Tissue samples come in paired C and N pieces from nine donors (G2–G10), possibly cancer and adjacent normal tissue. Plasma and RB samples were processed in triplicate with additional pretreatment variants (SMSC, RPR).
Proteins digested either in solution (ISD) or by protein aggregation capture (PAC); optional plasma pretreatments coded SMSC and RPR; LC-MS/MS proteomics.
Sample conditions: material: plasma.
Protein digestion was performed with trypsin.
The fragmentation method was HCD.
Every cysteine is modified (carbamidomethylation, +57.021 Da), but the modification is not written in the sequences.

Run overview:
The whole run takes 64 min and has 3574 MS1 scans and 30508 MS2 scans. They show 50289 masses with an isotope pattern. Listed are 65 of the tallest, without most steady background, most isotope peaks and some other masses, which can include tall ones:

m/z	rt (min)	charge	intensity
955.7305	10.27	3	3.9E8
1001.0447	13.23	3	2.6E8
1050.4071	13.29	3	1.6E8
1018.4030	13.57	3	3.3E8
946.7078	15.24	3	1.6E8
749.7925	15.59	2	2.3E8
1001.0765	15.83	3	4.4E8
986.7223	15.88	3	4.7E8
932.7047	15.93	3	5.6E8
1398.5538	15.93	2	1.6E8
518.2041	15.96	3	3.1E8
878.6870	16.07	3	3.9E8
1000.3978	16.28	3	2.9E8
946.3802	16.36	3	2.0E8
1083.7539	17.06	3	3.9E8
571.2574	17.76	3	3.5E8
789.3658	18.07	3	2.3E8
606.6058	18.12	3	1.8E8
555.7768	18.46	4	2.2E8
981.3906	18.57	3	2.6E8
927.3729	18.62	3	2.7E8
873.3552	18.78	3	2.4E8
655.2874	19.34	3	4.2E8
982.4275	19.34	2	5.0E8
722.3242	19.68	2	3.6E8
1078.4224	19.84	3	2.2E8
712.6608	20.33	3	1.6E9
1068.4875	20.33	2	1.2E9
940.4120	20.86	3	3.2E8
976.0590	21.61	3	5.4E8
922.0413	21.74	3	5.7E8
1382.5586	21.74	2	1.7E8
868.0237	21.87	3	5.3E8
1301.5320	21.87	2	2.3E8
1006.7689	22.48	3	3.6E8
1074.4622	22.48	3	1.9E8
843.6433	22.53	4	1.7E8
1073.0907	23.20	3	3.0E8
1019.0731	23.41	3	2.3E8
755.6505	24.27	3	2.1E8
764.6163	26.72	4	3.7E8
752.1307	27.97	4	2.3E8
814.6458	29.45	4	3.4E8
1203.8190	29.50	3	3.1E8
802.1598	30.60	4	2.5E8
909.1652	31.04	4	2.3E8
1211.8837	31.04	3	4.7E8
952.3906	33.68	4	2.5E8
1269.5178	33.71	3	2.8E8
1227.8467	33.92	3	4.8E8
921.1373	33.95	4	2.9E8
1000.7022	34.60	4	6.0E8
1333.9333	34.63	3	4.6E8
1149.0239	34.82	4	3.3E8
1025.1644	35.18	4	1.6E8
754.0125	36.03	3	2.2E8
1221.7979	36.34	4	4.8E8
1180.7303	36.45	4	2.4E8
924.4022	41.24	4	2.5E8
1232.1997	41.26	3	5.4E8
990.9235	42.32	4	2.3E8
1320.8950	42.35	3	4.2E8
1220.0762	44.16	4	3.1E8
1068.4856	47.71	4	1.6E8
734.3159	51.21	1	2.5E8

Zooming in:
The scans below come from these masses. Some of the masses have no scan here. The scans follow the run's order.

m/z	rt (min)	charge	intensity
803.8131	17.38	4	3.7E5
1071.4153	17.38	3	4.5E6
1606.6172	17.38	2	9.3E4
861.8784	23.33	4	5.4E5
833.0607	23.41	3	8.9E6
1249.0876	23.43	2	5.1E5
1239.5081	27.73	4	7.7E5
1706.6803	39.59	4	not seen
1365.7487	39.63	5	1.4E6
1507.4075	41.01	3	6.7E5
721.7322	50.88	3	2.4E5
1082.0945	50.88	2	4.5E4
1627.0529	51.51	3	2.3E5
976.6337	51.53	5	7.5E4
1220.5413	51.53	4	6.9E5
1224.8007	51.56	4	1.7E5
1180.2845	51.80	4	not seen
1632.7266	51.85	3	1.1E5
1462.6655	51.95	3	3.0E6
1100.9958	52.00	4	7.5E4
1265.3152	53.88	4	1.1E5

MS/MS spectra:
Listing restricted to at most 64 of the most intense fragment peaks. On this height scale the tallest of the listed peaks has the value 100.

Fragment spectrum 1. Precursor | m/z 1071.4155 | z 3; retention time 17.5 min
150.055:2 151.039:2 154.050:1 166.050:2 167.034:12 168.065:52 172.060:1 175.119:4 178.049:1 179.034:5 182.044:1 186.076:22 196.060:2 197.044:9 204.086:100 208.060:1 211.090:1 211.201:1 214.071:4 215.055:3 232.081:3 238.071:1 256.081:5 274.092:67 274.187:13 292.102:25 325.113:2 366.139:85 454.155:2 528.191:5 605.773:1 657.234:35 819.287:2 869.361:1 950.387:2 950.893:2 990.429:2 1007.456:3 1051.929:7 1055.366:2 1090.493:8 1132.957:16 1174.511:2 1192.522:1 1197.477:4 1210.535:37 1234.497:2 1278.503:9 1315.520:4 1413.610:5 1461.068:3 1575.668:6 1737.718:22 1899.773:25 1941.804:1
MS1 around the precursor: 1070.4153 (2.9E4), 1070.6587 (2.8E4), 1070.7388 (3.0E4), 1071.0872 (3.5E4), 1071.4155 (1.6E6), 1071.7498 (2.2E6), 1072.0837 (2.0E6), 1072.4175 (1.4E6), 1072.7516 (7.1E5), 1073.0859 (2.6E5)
First choice: GICN[+2204.7724]SSDVR
Assignment confidence: probable, 90%
Identified fragments:
y1 +R 175.119
y2 +V 274.187
oxonium HexNAc-2H2O 168.065
oxonium HexNAc-H2O 186.076
oxonium HexNAc 204.086
oxonium NeuAc-H2O 274.092
oxonium NeuAc 292.102
oxonium HexHexNAc 366.139
oxonium Hex2HexNAc 528.191
Y1++ 605.773
oxonium HexHexNAcNeuAc 657.234
Y4++ 869.361
Y5++ 950.387
Y0 1007.456
Y1 1210.535
Y2 1413.610
Y3 1575.668
Y4 1737.718
Y5 1899.773
Y5++ isotope 950.893

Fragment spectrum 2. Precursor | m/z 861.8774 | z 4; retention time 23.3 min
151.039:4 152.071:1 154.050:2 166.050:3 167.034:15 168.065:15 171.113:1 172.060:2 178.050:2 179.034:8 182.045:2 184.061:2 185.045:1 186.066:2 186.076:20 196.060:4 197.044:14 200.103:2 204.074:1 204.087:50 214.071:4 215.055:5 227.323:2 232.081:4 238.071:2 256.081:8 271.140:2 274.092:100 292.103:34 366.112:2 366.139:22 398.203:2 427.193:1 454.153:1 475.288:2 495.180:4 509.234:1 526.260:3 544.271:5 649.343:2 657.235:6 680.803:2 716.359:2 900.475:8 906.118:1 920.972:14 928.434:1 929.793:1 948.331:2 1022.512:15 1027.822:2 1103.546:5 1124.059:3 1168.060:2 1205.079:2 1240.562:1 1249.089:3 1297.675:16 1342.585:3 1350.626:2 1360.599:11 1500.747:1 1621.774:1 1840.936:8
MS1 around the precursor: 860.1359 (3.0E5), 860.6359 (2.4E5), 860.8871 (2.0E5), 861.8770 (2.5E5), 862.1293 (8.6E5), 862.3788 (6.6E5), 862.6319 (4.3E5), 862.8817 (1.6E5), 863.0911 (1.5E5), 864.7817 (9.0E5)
First choice: no peptide assigned

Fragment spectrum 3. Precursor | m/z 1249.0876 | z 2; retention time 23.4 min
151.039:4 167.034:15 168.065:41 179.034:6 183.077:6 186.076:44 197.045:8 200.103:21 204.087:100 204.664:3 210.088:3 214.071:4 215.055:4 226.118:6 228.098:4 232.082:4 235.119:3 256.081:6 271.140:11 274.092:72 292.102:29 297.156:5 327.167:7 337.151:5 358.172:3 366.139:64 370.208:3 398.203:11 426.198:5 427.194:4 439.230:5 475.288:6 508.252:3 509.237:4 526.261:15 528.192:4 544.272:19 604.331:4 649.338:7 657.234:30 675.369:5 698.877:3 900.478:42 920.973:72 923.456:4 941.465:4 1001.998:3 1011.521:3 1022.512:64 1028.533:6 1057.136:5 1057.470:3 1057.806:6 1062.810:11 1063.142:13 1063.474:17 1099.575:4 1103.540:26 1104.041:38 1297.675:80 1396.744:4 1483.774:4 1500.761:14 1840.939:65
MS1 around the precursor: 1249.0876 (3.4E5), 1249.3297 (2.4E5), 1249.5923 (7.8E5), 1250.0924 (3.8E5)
First choice: AQASSVPTAQPQAEGSLAK with O-linked sugar of composition HexNAc1Hex1NeuAc1 (+656.228 Da) (unlocalised)
Assignment confidence: probable, 90%
Identified fragments:
y5 475.288
y6 +E 604.331
y7 +A 675.369
y9 +PQ 900.478
y10 +Q 1028.533
y11 +A 1099.575
y13 +PT 1297.675
y13++ 649.338
y14 +V 1396.744
y14++ 698.877
y15 +S 1483.774
b2 +AQ 200.103
b3 +A 271.140
b4 +S 358.172
b6 +SV 544.272
b10 941.465
b2-NH3 183.077
b5-H2O 427.194
b6-H2O 526.261
b10-H2O 923.456
oxonium HexNAc-2H2O 168.065
oxonium HexNAc-H2O 186.076
oxonium HexNAc 204.087
oxonium NeuAc-H2O 274.092
oxonium NeuAc 292.102
oxonium HexHexNAc 366.139
oxonium HexHexNAcNeuAc 657.234
Y0++ 920.973
Y1++ 1022.512
Y0 1840.939
int QP 226.118
int AQP 297.156
int PTAQ 398.203
int PQAE 426.198

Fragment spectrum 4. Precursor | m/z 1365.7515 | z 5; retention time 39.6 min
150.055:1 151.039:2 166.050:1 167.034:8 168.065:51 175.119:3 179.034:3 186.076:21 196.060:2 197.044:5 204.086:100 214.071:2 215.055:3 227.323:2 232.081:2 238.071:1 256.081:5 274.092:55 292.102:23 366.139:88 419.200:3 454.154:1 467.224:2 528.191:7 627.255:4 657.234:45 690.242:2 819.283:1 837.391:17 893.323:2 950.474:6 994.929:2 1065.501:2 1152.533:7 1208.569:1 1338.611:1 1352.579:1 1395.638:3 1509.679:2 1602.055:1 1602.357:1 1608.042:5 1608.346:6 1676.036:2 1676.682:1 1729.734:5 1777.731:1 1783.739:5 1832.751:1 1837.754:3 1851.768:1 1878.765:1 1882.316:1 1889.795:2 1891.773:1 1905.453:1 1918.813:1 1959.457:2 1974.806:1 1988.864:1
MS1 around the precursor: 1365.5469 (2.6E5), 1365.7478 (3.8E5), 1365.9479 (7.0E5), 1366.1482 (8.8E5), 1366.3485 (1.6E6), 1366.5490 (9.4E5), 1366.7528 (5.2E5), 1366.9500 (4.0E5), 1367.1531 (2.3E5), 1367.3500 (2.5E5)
First choice: LN[+2204.7724]DTLDYECHDGYESNTGSTTGSIVCGYNGWSDLPICYER as its M+1 isotope
Assignment confidence: probable, 90%
Identified fragments:
y1 +R 175.119
y3 +YE 467.224
y4 +C 627.255
y6 +PI 837.391
y6++ 419.200
y7 +L 950.474
y8 +D 1065.501
y9 +S 1152.533
y10 +W 1338.611
y11 +G 1395.638
y12 +N 1509.679
y15 +CGY 1889.795
y16 +V 1988.864
y16++ 994.929
b32++ 1777.731
b34++ +DL 1891.773
oxonium HexNAc-2H2O 168.065
oxonium HexNAc-H2O 186.076
oxonium HexNAc 204.086
oxonium NeuAc-H2O 274.092
oxonium NeuAc 292.102
oxonium HexHexNAc 366.139
oxonium Hex2HexNAc 528.191
oxonium HexHexNAcNeuAc 657.234
Y4+++ 1783.739
Y5+++ 1837.754

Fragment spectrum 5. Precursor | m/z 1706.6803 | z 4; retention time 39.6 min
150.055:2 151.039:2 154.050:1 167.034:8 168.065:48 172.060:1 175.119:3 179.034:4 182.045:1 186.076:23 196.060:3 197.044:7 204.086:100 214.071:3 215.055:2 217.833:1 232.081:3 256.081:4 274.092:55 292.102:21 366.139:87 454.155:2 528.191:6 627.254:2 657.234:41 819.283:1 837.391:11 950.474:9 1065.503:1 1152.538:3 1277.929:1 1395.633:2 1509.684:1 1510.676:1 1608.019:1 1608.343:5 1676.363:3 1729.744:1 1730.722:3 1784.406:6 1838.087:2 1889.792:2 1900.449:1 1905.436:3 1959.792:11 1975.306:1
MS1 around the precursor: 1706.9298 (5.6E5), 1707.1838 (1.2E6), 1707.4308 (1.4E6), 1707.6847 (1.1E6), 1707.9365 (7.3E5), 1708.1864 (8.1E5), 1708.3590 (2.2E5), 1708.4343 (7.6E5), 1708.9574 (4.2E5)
First choice: none found

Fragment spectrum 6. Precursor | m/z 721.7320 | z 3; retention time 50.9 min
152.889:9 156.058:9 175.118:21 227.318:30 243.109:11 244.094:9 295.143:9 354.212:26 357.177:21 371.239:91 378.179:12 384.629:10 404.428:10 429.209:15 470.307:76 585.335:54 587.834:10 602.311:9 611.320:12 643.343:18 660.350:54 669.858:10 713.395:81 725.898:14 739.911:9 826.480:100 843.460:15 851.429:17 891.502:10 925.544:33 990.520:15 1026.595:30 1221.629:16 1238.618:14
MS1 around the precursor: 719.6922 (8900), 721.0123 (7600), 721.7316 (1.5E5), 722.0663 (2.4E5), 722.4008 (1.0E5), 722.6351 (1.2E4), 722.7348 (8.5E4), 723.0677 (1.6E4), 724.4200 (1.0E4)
First choice: VSNQTLSLFFTVLQDVPVR
Assignment confidence: secure, 99%
Identified fragments:
y1 +R 175.118
y3 +PV 371.239
y4 +V 470.307
y5 +D 585.335
y6 +Q 713.395
y7 +L 826.480
y8 +V 925.544
y9 +T 1026.595
b4 429.209
b6 +TL 643.343
b8 +SL 843.460
b9 +F 990.520
y3-NH3 354.212
b11-NH3 1221.629
int NQ 243.109
int QD 244.094
int FF 295.143
int LQD 357.177

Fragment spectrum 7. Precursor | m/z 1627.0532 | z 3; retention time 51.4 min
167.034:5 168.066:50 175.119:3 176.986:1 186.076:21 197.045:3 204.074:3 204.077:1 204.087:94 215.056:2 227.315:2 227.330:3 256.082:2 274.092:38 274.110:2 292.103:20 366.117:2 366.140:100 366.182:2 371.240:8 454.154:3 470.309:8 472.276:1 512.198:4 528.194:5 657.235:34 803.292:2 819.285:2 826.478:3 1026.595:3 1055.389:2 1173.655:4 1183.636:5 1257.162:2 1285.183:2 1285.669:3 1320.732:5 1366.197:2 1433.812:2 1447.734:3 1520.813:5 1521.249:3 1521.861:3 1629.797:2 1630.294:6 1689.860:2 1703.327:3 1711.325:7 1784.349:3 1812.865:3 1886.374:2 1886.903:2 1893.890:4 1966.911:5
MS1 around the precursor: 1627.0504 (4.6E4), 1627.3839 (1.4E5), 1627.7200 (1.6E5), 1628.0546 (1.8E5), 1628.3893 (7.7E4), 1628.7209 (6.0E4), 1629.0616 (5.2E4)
First choice: VSN[+2715.9626]QTLSLFFTVLQDVPVR
Assignment confidence: probable, 90%
Identified fragments:
y1 +R 175.119
y3 +PV 371.240
y4 +V 470.309
y7 +LQD 826.478
y9 +TV 1026.595
y10 +F 1173.655
y11 +F 1320.732
y12 +L 1433.812
oxonium HexNAc-2H2O 168.066
oxonium HexNAc-H2O 186.076
oxonium HexNAc 204.087
oxonium NeuAc-H2O 274.092
oxonium NeuAc 292.103
oxonium HexHexNAc 366.140
oxonium HexHexNAcFuc 512.198
oxonium Hex2HexNAc 528.194
oxonium HexHexNAcNeuAc 657.235
Y1++ 1183.636
Y2++ 1285.183
Y3++ 1366.197

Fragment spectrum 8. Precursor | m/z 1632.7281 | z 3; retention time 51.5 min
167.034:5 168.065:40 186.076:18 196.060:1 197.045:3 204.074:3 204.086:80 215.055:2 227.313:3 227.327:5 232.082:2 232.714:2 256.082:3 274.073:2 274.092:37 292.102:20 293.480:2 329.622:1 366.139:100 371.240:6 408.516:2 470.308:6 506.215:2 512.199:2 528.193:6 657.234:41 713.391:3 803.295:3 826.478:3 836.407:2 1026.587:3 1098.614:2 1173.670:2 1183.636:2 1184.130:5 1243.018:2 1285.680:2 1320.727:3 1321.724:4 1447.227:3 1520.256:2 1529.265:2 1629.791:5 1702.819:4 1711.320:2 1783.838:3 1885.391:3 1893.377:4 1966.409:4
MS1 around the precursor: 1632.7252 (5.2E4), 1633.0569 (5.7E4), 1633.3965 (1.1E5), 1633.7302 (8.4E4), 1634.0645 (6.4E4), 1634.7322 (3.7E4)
First choice: VSNQTLSLFFTVLQDVPVR carrying about 2733 Da of N-glycan of unsettled composition
Assignment confidence: probable, 90%
Identified fragments:
y3 +PVR 371.240
y4 +V 470.308
y6 +QD 713.391
y7 +L 826.478
y9 +TV 1026.587
y10 +F 1173.670
y11 +F 1320.727
oxonium HexNAc-2H2O 168.065
oxonium HexNAc-H2O 186.076
oxonium HexNAc 204.086
oxonium NeuAc-H2O 274.092
oxonium NeuAc 292.102
oxonium HexHexNAc 366.139
oxonium HexHexNAcFuc 512.199
oxonium Hex2HexNAc 528.193
oxonium HexHexNAcNeuAc 657.234
Y1++ 1183.636
Y4++ 1447.227
Y1++ isotope 1184.130
y11 isotope 1321.724

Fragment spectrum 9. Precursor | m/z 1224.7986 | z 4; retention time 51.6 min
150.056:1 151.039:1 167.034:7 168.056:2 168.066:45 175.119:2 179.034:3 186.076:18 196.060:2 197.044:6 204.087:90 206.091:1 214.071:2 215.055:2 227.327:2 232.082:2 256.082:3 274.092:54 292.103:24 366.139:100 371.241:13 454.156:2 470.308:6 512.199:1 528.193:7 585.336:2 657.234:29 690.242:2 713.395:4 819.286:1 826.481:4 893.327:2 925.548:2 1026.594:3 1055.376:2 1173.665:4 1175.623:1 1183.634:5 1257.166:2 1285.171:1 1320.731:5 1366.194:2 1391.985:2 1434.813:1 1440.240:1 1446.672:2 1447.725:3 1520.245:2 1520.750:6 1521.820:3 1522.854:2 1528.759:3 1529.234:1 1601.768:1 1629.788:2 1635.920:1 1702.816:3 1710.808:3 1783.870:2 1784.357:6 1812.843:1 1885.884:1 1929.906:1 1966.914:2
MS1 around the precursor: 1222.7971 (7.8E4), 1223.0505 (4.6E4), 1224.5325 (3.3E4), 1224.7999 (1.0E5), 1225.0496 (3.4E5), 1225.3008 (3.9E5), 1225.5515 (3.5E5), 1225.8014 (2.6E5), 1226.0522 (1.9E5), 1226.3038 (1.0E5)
First choice: VSNQTLSLFFTVLQDVPVR with an N-glycan of about 2733 Da, composition not settled
Assignment confidence: probable, 90%
Identified fragments:
y1 +R 175.119
y3 +PV 371.241
y4 +V 470.308
y5 +D 585.336
y6 +Q 713.395
y7 +L 826.481
y8 +V 925.548
y9 +T 1026.594
y10 +F 1173.665
y11 +F 1320.731
oxonium HexNAc-2H2O 168.066
oxonium HexNAc-H2O 186.076
oxonium HexNAc 204.087
oxonium NeuAc-H2O 274.092
oxonium NeuAc 292.103
oxonium HexHexNAc 366.139
oxonium HexHexNAcFuc 512.199
oxonium Hex2HexNAc 528.193
oxonium HexHexNAcNeuAc 657.234
Y1++ 1183.634
Y2++ 1285.171
Y3++ 1366.194

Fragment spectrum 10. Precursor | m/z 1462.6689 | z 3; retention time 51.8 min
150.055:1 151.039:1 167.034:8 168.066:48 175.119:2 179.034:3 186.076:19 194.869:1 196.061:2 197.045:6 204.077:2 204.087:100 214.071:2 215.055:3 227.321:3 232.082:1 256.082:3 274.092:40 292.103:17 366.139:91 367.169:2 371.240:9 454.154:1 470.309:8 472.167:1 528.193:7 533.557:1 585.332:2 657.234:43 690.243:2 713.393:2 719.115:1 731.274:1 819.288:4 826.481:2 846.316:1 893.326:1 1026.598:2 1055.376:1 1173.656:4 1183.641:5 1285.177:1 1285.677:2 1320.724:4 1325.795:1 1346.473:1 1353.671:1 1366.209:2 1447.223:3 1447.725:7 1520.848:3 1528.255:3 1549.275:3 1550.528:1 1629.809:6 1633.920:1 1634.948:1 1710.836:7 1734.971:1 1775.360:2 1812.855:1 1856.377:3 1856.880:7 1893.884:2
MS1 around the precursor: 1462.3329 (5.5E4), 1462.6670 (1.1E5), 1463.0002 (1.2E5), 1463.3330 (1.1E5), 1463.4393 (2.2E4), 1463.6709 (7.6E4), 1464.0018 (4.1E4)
First choice: VSNQTLSLFFTVLQDVPVR with an N-glycan of about 2223 Da, composition not settled
Assignment confidence: probable, 90%
Identified fragments:
y1 +R 175.119
y3 +PV 371.240
y4 +V 470.309
y5 +D 585.332
y6 +Q 713.393
y7 +L 826.481
y9 +TV 1026.598
y10 +F 1173.656
y11 +F 1320.724
y13 +SL 1520.848
y14 +L 1633.920
y15 +T 1734.971
oxonium HexNAc-2H2O 168.066
oxonium HexNAc-H2O 186.076
oxonium HexNAc 204.087
oxonium HexHexNAc 366.139
oxonium Hex2HexNAc 528.193
Y1++ 1183.641
Y2++ 1285.177
Y3++ 1366.209
Y4++ 1447.223
Y5++ 1528.255
Y2++ isotope 1285.677
Y4++ isotope 1447.725

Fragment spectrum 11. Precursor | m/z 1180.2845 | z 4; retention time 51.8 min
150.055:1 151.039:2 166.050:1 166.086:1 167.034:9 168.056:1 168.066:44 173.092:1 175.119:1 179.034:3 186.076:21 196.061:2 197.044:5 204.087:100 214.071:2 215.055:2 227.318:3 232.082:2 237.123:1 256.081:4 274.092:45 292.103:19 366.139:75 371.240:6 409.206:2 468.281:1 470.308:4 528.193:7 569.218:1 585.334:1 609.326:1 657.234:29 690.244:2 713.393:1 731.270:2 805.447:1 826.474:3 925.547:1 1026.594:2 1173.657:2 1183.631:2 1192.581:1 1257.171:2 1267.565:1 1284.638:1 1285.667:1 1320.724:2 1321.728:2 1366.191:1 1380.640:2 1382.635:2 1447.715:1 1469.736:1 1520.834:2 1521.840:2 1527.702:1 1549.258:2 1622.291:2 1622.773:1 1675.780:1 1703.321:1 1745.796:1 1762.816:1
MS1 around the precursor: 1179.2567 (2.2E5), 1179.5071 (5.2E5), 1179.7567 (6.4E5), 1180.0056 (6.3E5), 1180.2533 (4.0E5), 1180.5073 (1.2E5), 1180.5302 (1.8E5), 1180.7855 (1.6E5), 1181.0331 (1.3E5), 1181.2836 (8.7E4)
First choice: VSNQTLSLFFTVLQDVPVR plus an N-glycan near 2555 Da; its composition is open
Assignment confidence: probable, 90%
Identified fragments:
y1 +R 175.119
y3 +PV 371.240
y4 +V 470.308
y5 +D 585.334
y6 +Q 713.393
y7 +L 826.474
y8 +V 925.547
y9 +T 1026.594
y10 +F 1173.657
y11 +F 1320.724
y13 +SL 1520.834
oxonium HexNAc-2H2O 168.066
oxonium HexNAc-H2O 186.076
oxonium HexNAc 204.087
oxonium NeuAc-H2O 274.092
oxonium NeuAc 292.103
oxonium HexHexNAc 366.139
oxonium Hex2HexNAc 528.193
oxonium HexHexNAcNeuAc 657.234
Y1++ 1183.631
Y3++ 1366.191
y11 isotope 1321.728
y13 isotope 1521.840

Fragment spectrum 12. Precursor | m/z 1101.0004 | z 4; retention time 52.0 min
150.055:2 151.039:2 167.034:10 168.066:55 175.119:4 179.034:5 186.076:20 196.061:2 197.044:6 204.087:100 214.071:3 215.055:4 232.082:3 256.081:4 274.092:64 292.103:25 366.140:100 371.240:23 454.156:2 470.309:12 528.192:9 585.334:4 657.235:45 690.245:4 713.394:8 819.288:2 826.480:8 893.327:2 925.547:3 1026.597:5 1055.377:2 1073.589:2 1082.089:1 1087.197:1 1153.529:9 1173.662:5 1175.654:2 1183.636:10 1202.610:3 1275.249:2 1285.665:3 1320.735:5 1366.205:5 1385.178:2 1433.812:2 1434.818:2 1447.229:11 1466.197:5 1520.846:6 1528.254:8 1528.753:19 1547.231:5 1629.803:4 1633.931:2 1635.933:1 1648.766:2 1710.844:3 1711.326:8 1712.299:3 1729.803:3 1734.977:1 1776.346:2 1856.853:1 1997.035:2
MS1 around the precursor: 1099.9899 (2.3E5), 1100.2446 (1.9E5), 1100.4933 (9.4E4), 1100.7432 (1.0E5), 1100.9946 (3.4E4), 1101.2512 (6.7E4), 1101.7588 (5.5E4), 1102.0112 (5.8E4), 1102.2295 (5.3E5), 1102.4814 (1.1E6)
First choice: VSN[+2237.7827]QTLSLFFTVLQDVPVR
Assignment confidence: probable, 90%
Identified fragments:
y1 +R 175.119
y3 +PV 371.240
y4 +V 470.309
y5 +D 585.334
y6 +Q 713.394
y7 +L 826.480
y8 +V 925.547
y9 +T 1026.597
y10 +F 1173.662
y11 +F 1320.735
y12 +L 1433.812
y13 +S 1520.846
y14 +L 1633.931
y15 +T 1734.977
oxonium HexNAc-2H2O 168.066
oxonium HexNAc-H2O 186.076
oxonium HexNAc 204.087
oxonium NeuAc-H2O 274.092
oxonium NeuAc 292.103
oxonium HexHexNAc 366.140
oxonium Hex2HexNAc 528.192
oxonium HexHexNAcNeuAc 657.235
Y0++ 1082.089
Y1++ 1183.636
Y3++ 1366.205
Y4++ 1447.229
Y5++ 1528.254
y12 isotope 1434.818
Y5++ isotope 1528.753

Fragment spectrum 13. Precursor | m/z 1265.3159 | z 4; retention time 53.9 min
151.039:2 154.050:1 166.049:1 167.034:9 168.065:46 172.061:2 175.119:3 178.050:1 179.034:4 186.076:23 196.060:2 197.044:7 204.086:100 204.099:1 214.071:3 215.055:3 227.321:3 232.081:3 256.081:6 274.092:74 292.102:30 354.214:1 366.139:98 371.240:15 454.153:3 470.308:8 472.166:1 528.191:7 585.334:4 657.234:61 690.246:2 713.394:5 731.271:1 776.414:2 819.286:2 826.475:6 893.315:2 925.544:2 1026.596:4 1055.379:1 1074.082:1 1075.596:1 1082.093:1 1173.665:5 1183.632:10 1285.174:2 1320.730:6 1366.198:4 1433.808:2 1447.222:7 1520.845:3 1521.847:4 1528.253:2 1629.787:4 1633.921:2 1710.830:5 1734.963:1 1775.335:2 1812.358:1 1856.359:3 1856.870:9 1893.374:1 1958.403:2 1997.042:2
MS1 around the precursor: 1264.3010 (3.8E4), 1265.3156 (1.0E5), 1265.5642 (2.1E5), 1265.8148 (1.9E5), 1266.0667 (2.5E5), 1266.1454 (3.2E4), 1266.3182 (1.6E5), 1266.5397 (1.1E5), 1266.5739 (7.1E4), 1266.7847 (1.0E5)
First choice: VSNQTLSLFFTVLQDVPVR, glycosylated (about 2895 Da of glycan, composition uncertain)
Assignment confidence: probable, 90%
Identified fragments:
y1 +R 175.119
y3 +PV 371.240
y4 +V 470.308
y5 +D 585.334
y6 +Q 713.394
y7 +L 826.475
y8 +V 925.544
y9 +T 1026.596
y10 +F 1173.665
y11 +F 1320.730
y12 +L 1433.808
y13 +S 1520.845
y14 +L 1633.921
y15 +T 1734.963
y3-NH3 354.214
oxonium HexNAc-2H2O 168.065
oxonium HexNAc-H2O 186.076
oxonium HexNAc 204.086
oxonium NeuAc-H2O 274.092
oxonium NeuAc 292.102
oxonium HexHexNAc 366.139
oxonium Hex2HexNAc 528.191
oxonium HexHexNAcNeuAc 657.234
Y0++ 1082.093
Y1++ 1183.632
Y2++ 1285.174
Y3++ 1366.198
Y4++ 1447.222
Y5++ 1528.253
y13 isotope 1521.847

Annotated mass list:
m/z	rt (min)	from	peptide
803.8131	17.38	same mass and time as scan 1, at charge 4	GICN[+2204.7724]SSDVR
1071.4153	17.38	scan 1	GICN[+2204.7724]SSDVR
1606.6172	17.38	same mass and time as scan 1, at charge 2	GICN[+2204.7724]SSDVR
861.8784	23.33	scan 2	unknown
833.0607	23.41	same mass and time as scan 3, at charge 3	AQASSVPTAQPQAEGSLAK, carrying O-linked sugar of composition HexNAc1Hex1NeuAc1 (+656.228 Da) at an undetermined site
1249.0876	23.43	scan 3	AQASSVPTAQPQAEGSLAK, carrying O-linked sugar of composition HexNAc1Hex1NeuAc1 (+656.228 Da) at an undetermined site
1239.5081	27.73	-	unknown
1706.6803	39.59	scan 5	unknown
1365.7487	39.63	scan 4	LN[+2204.7724]DTLDYECHDGYESNTGSTTGSIVCGYNGWSDLPICYER as its M+1 isotope
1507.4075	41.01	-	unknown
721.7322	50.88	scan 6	VSNQTLSLFFTVLQDVPVR
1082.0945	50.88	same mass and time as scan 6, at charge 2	VSNQTLSLFFTVLQDVPVR
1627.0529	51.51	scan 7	VSN[+2715.9626]QTLSLFFTVLQDVPVR
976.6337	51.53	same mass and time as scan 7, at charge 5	VSN[+2715.9626]QTLSLFFTVLQDVPVR
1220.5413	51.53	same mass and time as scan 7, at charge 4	VSN[+2715.9626]QTLSLFFTVLQDVPVR
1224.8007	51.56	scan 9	VSNQTLSLFFTVLQDVPVR plus an N-glycan near 2733 Da; its composition is open
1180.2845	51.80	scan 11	VSNQTLSLFFTVLQDVPVR with an N-glycan of about 2555 Da, composition not settled
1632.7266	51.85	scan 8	VSNQTLSLFFTVLQDVPVR with an N-glycan of about 2733 Da, composition not settled
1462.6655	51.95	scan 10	VSNQTLSLFFTVLQDVPVR with an N-glycan of about 2223 Da, composition not settled
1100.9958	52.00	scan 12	VSN[+2237.7827]QTLSLFFTVLQDVPVR
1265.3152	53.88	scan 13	VSNQTLSLFFTVLQDVPVR carrying about 2895 Da of N-glycan of unsettled composition